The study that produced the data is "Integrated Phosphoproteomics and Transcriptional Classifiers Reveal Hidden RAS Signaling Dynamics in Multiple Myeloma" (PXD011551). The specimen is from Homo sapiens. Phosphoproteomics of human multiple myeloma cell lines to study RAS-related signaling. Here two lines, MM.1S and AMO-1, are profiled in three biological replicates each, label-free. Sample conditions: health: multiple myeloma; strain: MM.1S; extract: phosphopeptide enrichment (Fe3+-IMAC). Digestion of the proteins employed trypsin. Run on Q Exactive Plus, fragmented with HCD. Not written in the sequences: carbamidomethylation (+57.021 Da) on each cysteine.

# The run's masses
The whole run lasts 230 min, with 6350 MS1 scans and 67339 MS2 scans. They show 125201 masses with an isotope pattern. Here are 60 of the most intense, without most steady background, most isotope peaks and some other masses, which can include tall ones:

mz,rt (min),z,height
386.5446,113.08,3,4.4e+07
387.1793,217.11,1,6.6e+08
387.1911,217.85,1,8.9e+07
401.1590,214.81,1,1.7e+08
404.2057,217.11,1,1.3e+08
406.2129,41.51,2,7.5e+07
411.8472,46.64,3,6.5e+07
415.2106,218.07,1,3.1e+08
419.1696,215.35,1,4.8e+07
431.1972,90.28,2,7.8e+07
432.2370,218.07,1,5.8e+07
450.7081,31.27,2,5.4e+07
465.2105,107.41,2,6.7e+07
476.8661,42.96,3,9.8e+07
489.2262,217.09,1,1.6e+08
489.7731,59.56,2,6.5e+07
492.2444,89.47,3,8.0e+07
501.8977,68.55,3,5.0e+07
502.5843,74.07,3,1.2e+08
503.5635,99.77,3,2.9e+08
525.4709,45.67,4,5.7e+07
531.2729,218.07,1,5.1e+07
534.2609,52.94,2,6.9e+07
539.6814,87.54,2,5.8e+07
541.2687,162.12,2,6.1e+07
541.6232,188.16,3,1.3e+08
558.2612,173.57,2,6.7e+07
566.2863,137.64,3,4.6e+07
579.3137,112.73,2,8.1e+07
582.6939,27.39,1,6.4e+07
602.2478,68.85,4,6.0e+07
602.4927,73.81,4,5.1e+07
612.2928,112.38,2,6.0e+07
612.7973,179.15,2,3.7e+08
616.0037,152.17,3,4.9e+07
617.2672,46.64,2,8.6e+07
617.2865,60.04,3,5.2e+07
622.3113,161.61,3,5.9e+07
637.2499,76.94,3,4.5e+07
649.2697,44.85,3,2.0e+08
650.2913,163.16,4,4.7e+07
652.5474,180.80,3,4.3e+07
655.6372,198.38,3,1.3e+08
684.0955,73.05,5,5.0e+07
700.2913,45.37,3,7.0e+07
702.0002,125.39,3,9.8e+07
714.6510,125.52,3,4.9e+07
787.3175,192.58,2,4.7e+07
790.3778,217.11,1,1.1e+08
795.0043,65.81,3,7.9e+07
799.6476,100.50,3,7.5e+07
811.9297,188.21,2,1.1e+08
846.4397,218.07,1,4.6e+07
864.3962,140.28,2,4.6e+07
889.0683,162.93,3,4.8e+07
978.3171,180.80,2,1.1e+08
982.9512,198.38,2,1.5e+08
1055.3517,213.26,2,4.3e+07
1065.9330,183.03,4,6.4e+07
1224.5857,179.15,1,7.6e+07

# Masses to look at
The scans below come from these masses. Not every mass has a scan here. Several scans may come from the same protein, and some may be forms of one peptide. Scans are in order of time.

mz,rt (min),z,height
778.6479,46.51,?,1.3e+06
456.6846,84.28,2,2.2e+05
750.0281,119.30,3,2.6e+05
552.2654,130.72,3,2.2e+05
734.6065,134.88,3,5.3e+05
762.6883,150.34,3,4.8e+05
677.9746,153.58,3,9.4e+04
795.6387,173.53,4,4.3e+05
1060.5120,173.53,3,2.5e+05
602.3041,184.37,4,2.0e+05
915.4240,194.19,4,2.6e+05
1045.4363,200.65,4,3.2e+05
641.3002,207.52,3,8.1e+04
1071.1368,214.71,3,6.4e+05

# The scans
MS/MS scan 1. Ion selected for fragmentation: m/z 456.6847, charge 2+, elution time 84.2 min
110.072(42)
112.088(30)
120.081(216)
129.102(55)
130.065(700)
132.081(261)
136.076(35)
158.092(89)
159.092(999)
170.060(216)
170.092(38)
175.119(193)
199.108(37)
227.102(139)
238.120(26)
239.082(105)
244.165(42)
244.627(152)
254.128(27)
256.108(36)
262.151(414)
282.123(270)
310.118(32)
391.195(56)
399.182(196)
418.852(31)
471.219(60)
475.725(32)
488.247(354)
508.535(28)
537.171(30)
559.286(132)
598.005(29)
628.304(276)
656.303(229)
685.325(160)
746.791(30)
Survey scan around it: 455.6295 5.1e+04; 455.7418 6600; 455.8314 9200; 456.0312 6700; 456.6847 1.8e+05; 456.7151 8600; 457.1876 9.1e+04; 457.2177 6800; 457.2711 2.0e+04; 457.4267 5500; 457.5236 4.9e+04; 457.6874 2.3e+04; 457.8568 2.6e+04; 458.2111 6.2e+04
Leading candidate: WS(ph)APESR
How sure: confident
Peak labels: 175.119: y1, 262.151: y2, 391.195: y3, 488.247: y4, 244.627: y4^2, 559.286: y5, 158.092: y1-NH3, 471.219: y4-NH3, 628.304: y6-H3PO4, 256.108: b2-H3PO4, 199.108: int(PE-CO), 227.102: int(PE), 112.088: imm(R-NH3), 159.092: imm(W)

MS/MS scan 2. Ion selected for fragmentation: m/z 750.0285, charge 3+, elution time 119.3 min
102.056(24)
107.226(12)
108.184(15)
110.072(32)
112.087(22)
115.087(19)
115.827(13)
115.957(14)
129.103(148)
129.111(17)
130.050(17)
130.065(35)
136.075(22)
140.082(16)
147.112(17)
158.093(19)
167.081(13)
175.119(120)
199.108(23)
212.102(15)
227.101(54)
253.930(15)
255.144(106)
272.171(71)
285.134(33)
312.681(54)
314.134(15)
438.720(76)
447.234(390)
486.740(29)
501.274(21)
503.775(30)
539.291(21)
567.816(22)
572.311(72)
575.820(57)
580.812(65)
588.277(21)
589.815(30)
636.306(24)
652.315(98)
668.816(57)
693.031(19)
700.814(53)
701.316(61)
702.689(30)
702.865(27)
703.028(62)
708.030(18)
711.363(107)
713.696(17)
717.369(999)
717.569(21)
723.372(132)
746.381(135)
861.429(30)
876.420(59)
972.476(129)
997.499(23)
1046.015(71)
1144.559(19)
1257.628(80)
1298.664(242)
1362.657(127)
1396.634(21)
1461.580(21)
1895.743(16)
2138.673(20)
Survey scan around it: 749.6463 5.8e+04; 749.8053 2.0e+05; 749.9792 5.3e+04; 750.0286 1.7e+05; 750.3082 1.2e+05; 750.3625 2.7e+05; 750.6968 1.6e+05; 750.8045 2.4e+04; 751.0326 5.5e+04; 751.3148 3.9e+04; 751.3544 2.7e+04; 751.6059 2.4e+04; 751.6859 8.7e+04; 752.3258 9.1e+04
Leading candidate: RELS(ph)RPGDLATPESSAAASPR
How sure: confident
Peak labels: 175.119: y1, 272.171: y2, 501.274: y5, 572.311: y6, 746.381: y8, 972.476: y10, 486.740: y10^2, 1144.559: y12, 1257.628: y13, 876.420: b7, 588.277: b10^2, 158.093: y1-NH3, 255.144: y2-NH3, 997.499: y20-H3PO4^2, 312.681: b5-H3PO4^2, 447.234: b8-H3PO4^2, 503.775: b9-H3PO4^2, 539.291: b10-H3PO4^2, 589.815: b11-H3PO4^2, 702.865: b13-H3PO4^2, 717.369: prec-H3PO4^3, 199.108: int(TP), 227.101: int(PE), 314.134: int(PES), 102.056: imm(E), 112.087: imm(R-NH3)

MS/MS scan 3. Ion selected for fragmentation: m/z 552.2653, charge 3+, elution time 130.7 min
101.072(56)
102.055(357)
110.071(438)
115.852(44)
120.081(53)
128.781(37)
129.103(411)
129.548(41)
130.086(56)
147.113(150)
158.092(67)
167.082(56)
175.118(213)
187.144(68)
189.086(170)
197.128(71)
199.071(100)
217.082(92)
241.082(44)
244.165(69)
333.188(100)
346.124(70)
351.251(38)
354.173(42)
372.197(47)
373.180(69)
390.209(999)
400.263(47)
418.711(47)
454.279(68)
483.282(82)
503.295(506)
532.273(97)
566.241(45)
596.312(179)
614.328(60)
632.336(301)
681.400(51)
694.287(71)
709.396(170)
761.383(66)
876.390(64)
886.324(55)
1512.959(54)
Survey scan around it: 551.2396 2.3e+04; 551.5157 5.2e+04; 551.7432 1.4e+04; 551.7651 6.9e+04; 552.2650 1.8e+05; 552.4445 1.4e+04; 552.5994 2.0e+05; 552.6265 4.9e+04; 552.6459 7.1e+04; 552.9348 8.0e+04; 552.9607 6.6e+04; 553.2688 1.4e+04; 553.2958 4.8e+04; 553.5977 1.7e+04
Leading candidate: KLNS(ph)GGGLSEELGSAR
How sure: fairly confident
Other possibilities: KLNSGGGLS(ph)EELGSAR (doubtful)
Too few site-determining ions to place the modification firmly.
Peak labels, assuming the first: 175.118: y1, 333.188: y3, 390.209: y4, 503.295: y5, 632.336: y6, 761.383: y7, 694.287: b7, 158.092: y1-NH3, 372.197: y4-H2O, 373.180: y4-NH3, 614.328: y6-H2O, 596.312: b7-H3PO4, 709.396: b8-H3PO4, 876.390: b9-H2O, 189.086: int(SE-CO), 199.071: int(SE-H2O), 217.082: int(SE), 346.124: int(SEE), 102.055: imm(E)

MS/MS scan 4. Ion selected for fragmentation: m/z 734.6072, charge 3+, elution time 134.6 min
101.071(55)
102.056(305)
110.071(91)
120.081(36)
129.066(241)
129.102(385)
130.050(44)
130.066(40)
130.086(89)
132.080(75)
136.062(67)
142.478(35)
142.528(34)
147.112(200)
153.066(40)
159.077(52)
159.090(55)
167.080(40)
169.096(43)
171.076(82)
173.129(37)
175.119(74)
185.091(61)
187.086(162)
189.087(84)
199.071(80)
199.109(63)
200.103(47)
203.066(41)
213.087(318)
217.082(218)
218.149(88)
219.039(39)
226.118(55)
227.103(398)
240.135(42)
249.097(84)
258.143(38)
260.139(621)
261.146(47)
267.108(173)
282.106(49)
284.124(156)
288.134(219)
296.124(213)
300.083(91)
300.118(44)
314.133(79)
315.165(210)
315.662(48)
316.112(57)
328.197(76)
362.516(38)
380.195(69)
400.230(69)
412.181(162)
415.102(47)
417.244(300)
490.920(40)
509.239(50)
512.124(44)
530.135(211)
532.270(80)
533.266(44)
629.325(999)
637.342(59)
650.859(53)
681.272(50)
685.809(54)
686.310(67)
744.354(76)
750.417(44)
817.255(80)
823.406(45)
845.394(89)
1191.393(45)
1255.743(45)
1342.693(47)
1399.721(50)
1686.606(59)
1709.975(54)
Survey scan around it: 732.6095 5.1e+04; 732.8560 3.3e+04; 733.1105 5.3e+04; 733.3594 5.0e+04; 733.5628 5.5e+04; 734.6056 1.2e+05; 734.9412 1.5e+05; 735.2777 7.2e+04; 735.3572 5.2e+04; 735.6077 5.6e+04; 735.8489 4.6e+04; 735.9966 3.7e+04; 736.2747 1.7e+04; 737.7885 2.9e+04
Leading candidate: TWDDDSDPES(ph)ETDPDAQAK
How sure: tentative
Other possibilities: TWDDDS(ph)DPESETDPDAQAK (tentative)
Too few site-determining ions to place the modification firmly.
Peak labels, assuming the first: 147.112: y1, 218.149: y2, 417.244: y4, 532.270: y5, 629.325: y6, 315.165: y6^2, 744.354: y7, 845.394: y8, 288.134: b2, 129.102: y1-H2O, 130.086: y1-NH3, 328.197: y3-H2O, 817.255: b7-H2O, 260.139: a2, 282.106: int(SDP-H2O), 284.124: int(PDA), 296.124: int(TDP-H2O), 300.118: int(SDP), 314.133: int(TDP), 412.181: int(PDAQ), 101.071: imm(Q), 102.056: imm(E), 159.090: imm(W)

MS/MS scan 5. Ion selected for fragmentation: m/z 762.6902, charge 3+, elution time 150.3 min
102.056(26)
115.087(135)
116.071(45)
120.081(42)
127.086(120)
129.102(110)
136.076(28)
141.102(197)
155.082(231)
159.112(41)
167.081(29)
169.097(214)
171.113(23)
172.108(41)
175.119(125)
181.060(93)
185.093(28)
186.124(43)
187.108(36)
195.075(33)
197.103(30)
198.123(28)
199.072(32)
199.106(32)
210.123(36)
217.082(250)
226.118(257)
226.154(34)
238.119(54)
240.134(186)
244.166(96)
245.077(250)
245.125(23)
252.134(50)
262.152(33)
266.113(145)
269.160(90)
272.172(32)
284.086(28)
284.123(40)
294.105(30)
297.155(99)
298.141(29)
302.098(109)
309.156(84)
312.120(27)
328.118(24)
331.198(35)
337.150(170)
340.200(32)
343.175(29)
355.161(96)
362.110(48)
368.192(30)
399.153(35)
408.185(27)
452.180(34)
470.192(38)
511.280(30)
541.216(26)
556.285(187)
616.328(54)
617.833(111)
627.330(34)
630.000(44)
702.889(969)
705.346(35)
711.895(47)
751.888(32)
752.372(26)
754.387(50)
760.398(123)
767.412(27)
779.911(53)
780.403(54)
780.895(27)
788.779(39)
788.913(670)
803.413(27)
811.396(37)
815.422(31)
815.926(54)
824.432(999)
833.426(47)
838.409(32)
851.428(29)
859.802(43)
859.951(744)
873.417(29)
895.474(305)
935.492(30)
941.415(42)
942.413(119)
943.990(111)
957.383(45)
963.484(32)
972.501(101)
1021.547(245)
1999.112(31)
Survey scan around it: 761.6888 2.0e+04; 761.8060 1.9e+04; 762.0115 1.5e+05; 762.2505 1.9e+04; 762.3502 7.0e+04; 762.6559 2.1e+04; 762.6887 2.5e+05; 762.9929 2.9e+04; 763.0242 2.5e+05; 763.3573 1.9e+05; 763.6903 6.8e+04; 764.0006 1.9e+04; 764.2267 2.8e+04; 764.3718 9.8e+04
Leading candidate: DEGPAAAGDGLGRPLGPTPS(ph)QSR
How sure: leaning
Other possibilities: DEGPAAAGDGLGRPLGPT(ph)PSQSR (doubtful)
Too few site-determining ions to place the modification firmly.
Peak labels, assuming the first: 175.119: y1, 262.152: y2, 751.888: y14^2, 873.417: y17^2, 245.077: b2, 302.098: b3, 399.153: b4, 470.192: b5, 541.216: b6, 245.125: y2-NH3, 556.285: y5-H3PO4, 754.387: y7-H3PO4, 811.396: y8-H3PO4, 1021.547: y10-H3PO4, 511.280: y10-H3PO4^2, 617.833: y12-H3PO4^2, 702.889: y14-H3PO4^2, 760.398: y15-H3PO4^2, 788.913: y16-H3PO4^2, 824.432: y17-H3PO4^2, 859.951: y18-H3PO4^2, 895.474: y19-H3PO4^2, 943.990: y20-H3PO4^2, 972.501: y21-H3PO4^2, 284.086: b3-H2O, 452.180: b5-H2O, 217.082: a2, 127.086: int(GP-CO), 141.102: int(PA-CO), 155.082: int(GP), 169.097: int(PA), 171.113: int(GL), 199.106: int(PT), 226.118: int(GPA), 240.134: int(PAA), 266.113: int(EGP-H2O), 284.123: int(EGP), 297.155: int(GPAA), 355.161: int(EGPA), 368.192: int(PAAAG), 102.056: imm(E)

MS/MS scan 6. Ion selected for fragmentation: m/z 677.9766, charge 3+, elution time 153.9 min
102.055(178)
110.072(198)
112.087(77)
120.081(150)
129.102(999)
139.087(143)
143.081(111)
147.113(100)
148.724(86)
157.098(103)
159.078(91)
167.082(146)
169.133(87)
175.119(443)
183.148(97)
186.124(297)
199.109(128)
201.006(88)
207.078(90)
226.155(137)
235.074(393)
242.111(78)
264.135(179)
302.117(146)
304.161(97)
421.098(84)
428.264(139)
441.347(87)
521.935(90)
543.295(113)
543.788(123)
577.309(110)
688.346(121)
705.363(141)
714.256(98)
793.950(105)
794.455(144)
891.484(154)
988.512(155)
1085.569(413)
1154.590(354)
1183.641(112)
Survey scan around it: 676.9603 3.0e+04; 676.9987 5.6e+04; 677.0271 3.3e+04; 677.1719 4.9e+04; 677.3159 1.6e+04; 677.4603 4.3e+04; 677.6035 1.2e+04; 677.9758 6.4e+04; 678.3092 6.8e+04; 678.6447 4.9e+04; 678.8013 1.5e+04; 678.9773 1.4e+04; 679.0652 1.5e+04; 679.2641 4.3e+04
Leading candidate: M(ox)SMTGAGKS(ph)PPSVQSLAMR
How sure: leaning
Other possibilities: M(ox)SMT(ph)GAGKSPPSVQSLAMR (doubtful)
Too few site-determining ions to place the modification firmly.
Peak labels, assuming the first: 175.119: y1, 577.309: y5, 705.363: y6, 891.484: y8, 988.512: y9, 1085.569: y10, 543.295: y10^2, 235.074: b2, 688.346: y6-NH3, 1154.590: y11-H3PO4, 302.117: b3-CH4SO, 207.078: a2, 112.087: imm(R-NH3)

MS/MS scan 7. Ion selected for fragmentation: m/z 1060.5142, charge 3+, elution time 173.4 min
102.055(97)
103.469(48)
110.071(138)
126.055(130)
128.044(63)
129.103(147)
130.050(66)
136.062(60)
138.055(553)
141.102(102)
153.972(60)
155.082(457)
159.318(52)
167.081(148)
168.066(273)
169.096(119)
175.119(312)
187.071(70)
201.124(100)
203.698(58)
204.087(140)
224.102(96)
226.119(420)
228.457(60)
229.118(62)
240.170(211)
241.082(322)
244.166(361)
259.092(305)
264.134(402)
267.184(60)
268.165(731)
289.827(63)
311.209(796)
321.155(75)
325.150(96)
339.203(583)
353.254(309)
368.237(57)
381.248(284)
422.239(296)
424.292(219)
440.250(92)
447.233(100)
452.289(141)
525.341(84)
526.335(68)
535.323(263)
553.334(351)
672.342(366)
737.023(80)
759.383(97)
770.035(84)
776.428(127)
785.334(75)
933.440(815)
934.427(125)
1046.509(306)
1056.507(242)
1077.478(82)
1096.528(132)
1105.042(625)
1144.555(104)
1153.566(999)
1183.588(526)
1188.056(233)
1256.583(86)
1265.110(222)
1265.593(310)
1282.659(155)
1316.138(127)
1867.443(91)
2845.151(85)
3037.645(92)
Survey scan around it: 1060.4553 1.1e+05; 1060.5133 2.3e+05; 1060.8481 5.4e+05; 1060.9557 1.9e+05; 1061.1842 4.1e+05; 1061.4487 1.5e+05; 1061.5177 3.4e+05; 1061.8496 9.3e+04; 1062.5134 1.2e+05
Leading candidate: APGLITPGS(ph)PPPAQQNQYVHISSSPQNTGR
How sure: confident
Peak labels: 175.119: y1, 447.233: y4, 672.342: y6, 759.383: y7, 933.440: y9, 1046.509: y10, 1183.588: y11, 1282.659: y12, 1056.507: y19^2, 1105.042: y20^2, 1153.566: y21^2, 1265.593: y23^2, 169.096: b2, 226.119: b3, 339.203: b4, 452.289: b5, 553.334: b6, 1096.528: y20-NH3^2, 1144.555: y21-H2O^2, 1188.056: y22-H3PO4^2, 1256.583: y23-H2O^2, 1265.110: y24-H3PO4^2, 535.323: b6-H2O, 776.428: b9-H3PO4, 141.102: a2, 311.209: a4, 424.292: a5, 525.341: a6, 155.082: int(PG), 201.124: int(IS), 268.165: int(PGL), 381.248: int(PGLI), 110.071: imm(H)

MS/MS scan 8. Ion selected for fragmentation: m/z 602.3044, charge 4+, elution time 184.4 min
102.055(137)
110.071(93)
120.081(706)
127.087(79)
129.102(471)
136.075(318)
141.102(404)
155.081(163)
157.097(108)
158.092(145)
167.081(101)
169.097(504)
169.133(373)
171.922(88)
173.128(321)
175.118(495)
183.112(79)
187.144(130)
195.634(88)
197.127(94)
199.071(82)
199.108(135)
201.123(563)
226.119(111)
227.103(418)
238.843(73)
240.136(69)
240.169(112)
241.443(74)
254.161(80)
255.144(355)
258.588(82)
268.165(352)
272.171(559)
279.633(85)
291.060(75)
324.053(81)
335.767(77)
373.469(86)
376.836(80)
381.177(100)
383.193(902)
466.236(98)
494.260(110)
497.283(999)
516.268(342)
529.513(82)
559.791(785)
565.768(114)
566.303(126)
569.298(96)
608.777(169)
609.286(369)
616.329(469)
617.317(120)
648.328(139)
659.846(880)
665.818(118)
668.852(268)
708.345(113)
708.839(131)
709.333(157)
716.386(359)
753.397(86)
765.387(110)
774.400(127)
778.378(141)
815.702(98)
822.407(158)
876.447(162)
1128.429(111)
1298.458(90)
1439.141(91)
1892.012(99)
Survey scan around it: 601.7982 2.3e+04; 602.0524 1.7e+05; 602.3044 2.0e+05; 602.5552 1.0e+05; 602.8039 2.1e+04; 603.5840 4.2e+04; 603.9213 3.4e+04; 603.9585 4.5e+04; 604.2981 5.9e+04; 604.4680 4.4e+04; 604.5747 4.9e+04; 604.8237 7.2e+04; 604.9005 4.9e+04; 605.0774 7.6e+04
Leading candidate: APVPEPGLDLSLSPRPDS(ph)PQPR isolated at M+1
How sure: confident
Peak labels: 175.118: y1, 272.171: y2, 497.283: y4, 608.777: y10^2, 708.839: y12^2, 169.097: b2, 268.165: b3, 494.260: b5, 648.328: b7, 876.447: b9, 158.092: y1-NH3, 254.161: y2-H2O, 255.144: y2-NH3, 566.303: y5-H3PO4, 778.378: y7-H3PO4, 516.268: y9-H3PO4^2, 559.791: y10-H3PO4^2, 616.329: y11-H3PO4^2, 659.846: y12-H3PO4^2, 716.386: y13-H3PO4^2, 141.102: a2, 240.169: a3, 127.087: int(PG-CO), 155.081: int(PG), 169.133: int(PV-CO), 173.128: int(LS-CO), 183.112: int(LS-H2O), 197.127: int(PV), 199.108: int(PE-CO), 201.123: int(LS), 226.119: int(PQ), 227.103: int(PE), 381.177: int(PEPG), 383.193: int(PGLD), 609.286: int(PEPGLD), 102.055: imm(E)

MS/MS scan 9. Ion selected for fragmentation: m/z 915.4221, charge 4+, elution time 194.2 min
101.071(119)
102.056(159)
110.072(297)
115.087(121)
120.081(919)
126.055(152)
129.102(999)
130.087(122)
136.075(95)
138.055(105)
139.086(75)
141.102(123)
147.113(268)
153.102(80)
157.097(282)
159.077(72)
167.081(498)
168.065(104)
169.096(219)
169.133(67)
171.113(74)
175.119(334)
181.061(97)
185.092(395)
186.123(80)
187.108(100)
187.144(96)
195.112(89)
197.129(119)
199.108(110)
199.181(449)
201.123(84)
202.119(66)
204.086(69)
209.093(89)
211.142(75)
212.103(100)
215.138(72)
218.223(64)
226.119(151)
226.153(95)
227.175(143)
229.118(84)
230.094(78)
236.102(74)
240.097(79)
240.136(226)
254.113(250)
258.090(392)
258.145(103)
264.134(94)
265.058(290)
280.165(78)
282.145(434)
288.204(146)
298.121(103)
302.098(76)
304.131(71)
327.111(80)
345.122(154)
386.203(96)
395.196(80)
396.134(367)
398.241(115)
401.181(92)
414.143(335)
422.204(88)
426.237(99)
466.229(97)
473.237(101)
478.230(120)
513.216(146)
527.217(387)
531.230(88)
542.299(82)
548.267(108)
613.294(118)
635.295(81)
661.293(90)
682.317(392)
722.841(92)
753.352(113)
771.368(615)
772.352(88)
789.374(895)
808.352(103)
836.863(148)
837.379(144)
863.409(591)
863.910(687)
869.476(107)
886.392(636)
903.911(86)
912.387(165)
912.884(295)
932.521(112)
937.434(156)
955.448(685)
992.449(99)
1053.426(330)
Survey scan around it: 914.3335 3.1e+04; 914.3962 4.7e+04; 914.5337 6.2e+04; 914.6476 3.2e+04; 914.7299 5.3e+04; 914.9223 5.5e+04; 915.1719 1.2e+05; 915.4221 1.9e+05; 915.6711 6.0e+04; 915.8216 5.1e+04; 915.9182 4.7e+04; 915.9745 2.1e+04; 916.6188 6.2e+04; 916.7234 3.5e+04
Leading candidate: LIAGGSLSSTPMSTPCSSVPPSPSFSAPS(ph)PGSGSEQK isolated at M+2
How sure: tentative
Peak labels: 147.113: y1, 548.267: y5, 635.295: y6, 789.374: y8, 395.196: y8^2, 1053.426: y10, 527.217: y10^2, 912.387: y18^2, 227.175: b2, 129.102: y1-H2O, 130.087: y1-NH3, 258.145: y2-NH3, 386.203: y3-H2O, 473.237: y4-H2O, 771.368: y8-H2O, 772.352: y8-NH3, 955.448: y10-H3PO4, 478.230: y10-H3PO4^2, 722.841: y15-H3PO4^2, 863.409: y18-H3PO4^2, 869.476: b10-H2O, 199.181: a2, 264.134: int(PPS-H2O), 282.145: int(PPS), 327.111: int(PCS-H2O), 345.122: int(PCS), 466.229: int(PPSPS), 613.294: int(PPSPSF), 101.071: imm(Q), 102.056: imm(E), 120.081: imm(F), 863.910: y18-H3PO4^2 M+1, 912.884: y18^2 M+1

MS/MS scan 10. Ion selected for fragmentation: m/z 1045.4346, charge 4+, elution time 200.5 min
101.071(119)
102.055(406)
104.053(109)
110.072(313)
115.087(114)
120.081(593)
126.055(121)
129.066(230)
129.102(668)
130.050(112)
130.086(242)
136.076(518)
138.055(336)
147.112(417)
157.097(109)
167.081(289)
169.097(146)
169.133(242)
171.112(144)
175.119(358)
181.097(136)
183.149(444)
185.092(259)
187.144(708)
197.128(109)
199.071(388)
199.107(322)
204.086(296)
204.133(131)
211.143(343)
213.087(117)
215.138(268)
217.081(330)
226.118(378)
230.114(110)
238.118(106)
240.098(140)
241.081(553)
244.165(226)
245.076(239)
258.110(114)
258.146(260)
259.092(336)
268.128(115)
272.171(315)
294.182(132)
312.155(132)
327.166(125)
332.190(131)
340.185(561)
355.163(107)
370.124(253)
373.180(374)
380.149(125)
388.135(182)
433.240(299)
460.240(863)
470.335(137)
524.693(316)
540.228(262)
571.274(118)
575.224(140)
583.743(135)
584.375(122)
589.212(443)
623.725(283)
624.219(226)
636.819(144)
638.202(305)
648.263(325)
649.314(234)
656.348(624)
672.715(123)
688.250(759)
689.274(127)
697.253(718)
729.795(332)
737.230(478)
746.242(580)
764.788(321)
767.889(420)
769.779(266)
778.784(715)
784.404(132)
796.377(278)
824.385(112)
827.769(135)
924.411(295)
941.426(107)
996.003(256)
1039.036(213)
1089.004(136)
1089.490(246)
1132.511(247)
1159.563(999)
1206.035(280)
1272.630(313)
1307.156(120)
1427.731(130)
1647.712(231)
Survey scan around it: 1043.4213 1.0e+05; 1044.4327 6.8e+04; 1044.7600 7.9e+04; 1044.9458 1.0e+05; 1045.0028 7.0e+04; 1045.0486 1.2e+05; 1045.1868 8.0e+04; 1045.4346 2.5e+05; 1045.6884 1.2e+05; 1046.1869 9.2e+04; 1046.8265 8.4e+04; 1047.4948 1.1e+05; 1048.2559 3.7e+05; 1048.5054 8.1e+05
Leading candidate: RTDS(ph)THS(ph)SNESEYIFSSEIAEMEDIPSRTEEPSEK isolated at M+1
How sure: doubtful
Other possibilities: RTDS(ph)THSS(ph)NESEYIFSSEIAEMEDIPSRTEEPSEK isolated at M+1 (doubtful); RTDSTHS(ph)S(ph)NESEYIFSSEIAEMEDIPSRTEEPSEK isolated at M+1 (doubtful); RTDS(ph)T(ph)HSSNESEYIFSSEIAEMEDIPSRTEEPSEK isolated at M+1 (doubtful)
Too few site-determining ions to place the modification firmly.
Peak labels, assuming the first: 147.112: y1, 460.240: y4, 1159.563: y10, 1272.630: y11, 636.819: y11^2, 1647.712: y14, 824.385: y14^2, 924.411: y16^2, 1089.004: y19^2, 1132.511: y20^2, 1206.035: y21^2, 373.180: b3, 638.202: b10^2, 746.242: b12^2, 827.769: b13^2, 129.102: y1-H2O, 130.086: y1-NH3, 258.146: y2-H2O, 571.274: y5-H2O, 524.693: b9-H3PO4^2, 589.212: b10-H3PO4^2, 672.715: b11-H2O^2, 697.253: b12-H3PO4^2, 737.230: b12-H2O^2, 778.784: b13-H3PO4^2, 102.055: imm(E), 104.053: imm(M), 110.072: imm(H), 120.081: imm(F), 136.076: imm(Y)

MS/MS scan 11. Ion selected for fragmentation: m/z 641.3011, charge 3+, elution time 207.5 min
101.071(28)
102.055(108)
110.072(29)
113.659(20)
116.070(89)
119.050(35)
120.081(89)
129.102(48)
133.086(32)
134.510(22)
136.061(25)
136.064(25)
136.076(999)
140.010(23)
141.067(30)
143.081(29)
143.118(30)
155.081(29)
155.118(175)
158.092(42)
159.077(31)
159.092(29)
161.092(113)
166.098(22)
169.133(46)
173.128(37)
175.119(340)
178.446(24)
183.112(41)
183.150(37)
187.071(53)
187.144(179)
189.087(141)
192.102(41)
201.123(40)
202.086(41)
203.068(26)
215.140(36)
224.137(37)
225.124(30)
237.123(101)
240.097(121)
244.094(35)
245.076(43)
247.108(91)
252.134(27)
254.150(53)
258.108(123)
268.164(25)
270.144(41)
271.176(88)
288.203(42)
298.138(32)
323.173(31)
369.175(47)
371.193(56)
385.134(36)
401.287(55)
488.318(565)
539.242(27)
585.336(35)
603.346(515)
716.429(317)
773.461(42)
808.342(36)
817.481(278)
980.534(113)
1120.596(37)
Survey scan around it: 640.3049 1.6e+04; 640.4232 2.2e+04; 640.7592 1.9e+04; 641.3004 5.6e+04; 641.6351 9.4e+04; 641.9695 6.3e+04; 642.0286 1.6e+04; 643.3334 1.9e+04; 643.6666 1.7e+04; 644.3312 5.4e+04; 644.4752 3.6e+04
Leading candidate: TSSIADEGT(ph)YTLDSILR
How sure: tentative
Other possibilities: TSS(ph)IADEGTYTLDSILR (tentative)
Too few site-determining ions to place the modification firmly.
Peak labels, assuming the first: 175.119: y1, 288.203: y2, 401.287: y3, 488.318: y4, 603.346: y5, 716.429: y6, 817.481: y7, 980.534: y8, 189.087: b2, 158.092: y1-NH3, 271.176: y2-NH3, 585.336: y5-H2O, 1120.596: y10-H3PO4, 258.108: b3-H2O, 371.193: b4-H2O, 161.092: a2, 159.077: int(AD-CO), 173.128: int(SI-CO), 183.112: int(SI-H2O), 187.071: int(AD), 187.144: int(TL-CO), 201.123: int(SI), 203.068: int(DS), 215.140: int(TL), 245.076: int(DE), 102.055: imm(E), 136.076: imm(Y)

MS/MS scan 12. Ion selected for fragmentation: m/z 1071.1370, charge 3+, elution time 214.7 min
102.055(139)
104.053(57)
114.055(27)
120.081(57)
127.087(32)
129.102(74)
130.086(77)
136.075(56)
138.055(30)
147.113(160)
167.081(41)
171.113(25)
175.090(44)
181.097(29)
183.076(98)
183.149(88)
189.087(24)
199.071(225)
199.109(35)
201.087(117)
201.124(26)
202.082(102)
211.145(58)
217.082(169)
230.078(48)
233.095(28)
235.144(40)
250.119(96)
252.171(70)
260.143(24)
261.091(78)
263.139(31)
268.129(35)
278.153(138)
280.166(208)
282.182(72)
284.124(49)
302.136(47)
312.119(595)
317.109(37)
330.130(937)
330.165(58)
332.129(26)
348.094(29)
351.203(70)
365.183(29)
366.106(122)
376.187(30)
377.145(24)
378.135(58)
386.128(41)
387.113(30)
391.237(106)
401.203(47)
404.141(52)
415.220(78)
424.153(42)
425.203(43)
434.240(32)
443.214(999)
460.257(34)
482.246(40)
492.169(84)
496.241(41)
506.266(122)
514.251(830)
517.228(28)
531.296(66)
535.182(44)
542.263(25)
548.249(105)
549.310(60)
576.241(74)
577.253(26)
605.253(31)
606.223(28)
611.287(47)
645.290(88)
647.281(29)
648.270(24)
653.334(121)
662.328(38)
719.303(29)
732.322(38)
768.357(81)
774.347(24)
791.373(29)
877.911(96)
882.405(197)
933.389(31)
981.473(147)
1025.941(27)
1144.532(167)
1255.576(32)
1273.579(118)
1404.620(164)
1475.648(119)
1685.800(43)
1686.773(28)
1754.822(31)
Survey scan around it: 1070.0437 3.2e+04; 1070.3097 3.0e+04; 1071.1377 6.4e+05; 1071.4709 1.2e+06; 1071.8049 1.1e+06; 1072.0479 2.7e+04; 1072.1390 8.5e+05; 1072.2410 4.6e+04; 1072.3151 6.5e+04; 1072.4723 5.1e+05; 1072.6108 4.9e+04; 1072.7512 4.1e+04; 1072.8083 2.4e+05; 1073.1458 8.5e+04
Leading candidate: (ac)-ASELAMSNSDLPTS(ph)PLAMEYVNDFDLMK
How sure: confident
Peak labels: 147.113: y1, 278.153: y2, 391.237: y3, 506.266: y4, 653.334: y5, 768.357: y6, 882.405: y7, 981.473: y8, 1144.532: y9, 1273.579: y10, 1404.620: y11, 1475.648: y12, 1685.800: y14, 1025.941: y17^2, 114.055: b1, 201.087: b2, 330.130: b3, 443.214: b4, 514.251: b5, 645.290: b6, 732.322: b7, 933.389: b9, 129.102: y1-H2O, 130.086: y1-NH3, 260.143: y2-H2O, 1255.576: y10-H2O, 1754.822: y15-H3PO4, 877.911: y15-H3PO4^2, 183.076: b2-H2O, 312.119: b3-H2O, 425.203: b4-H2O, 496.241: b5-H2O, 302.136: a3, 415.220: a4, 171.113: int(PT-CO), 181.097: int(PT-H2O), 183.149: int(LP-CO), 189.087: int(SE-CO), 199.071: int(SE-H2O), 199.109: int(PT), 202.082: int(SN), 211.145: int(LP), 217.082: int(SE), 230.078: int(ND), 233.095: int(ME-CO), 235.144: int(YV-CO), 261.091: int(ME), 263.139: int(YV), 282.182: int(PLA), 317.109: int(NSD), 330.165: int(SEL), 332.129: int(AME), 348.094: int(PTS(ph)-H2O), 366.106: int(PTS(ph)), 376.187: int(FDL), 377.145: int(NDF), 401.203: int(SELA), 404.141: int(SNSD), 424.153: int(MEY), 542.263: int(PLAME), 576.241: int(PTS(ph)PL), 647.281: int(PTS(ph)PLA), 102.055: imm(E), 104.053: imm(M), 120.081: imm(F), 136.075: imm(Y)

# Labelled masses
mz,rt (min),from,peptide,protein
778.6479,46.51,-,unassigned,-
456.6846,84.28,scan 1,WS(ph)APESR,ATXN1
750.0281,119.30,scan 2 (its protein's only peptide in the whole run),RELS(ph)RPGDLATPESSAAASPR,SPATA2L (rests on one peptide)
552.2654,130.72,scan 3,KLNS(ph)GGGLSEELGSAR (site uncertain),EHMT2
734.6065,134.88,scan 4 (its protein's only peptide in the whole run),TWDDDSDPES(ph)ETDPDAQAK (site uncertain),FBXW9 (rests on one peptide)
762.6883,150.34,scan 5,DEGPAAAGDGLGRPLGPTPS(ph)QSR (site uncertain),SLC12A2
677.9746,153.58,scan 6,M(ox)SMTGAGKS(ph)PPSVQSLAMR (site uncertain),EHMT2
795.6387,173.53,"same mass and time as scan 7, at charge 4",APGLITPGS(ph)PPPAQQNQYVHISSSPQNTGR,ATXN1
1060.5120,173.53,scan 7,APGLITPGS(ph)PPPAQQNQYVHISSSPQNTGR,ATXN1
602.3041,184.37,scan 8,APVPEPGLDLSLSPRPDS(ph)PQPR isolated at M+1,PPP1R35
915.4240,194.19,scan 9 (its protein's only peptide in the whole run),LIAGGSLSSTPMSTPCSSVPPSPSFSAPS(ph)PGSGSEQK isolated at M+2 (uncertain),"MAF, if the peptide is right (rests on one peptide)"
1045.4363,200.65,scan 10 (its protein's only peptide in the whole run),RTDS(ph)THS(ph)SNESEYIFSSEIAEMEDIPSRTEEPSEK isolated at M+1 (only a guess),"MYO5A, if the peptide is right (rests on one peptide)"
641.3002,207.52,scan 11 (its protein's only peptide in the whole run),TSSIADEGT(ph)YTLDSILR (site uncertain),MYO5A (rests on one peptide)
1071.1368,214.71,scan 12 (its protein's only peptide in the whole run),(ac)-ASELAMSNSDLPTS(ph)PLAMEYVNDFDLMK,MAF (rests on one peptide)

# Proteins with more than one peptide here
- Scans 1 and 7: 2 peptides of Ataxin-1 (ATXN1, P54253). These scans cover residues 230-259 and 774-780 of its 815 residues.
- Scans 3 and 6: 2 peptides of Histone-lysine N-methyltransferase EHMT2 (EHMT2, Q96KQ7). These scans cover residues 132-150 and 229-244 of its 1210 residues.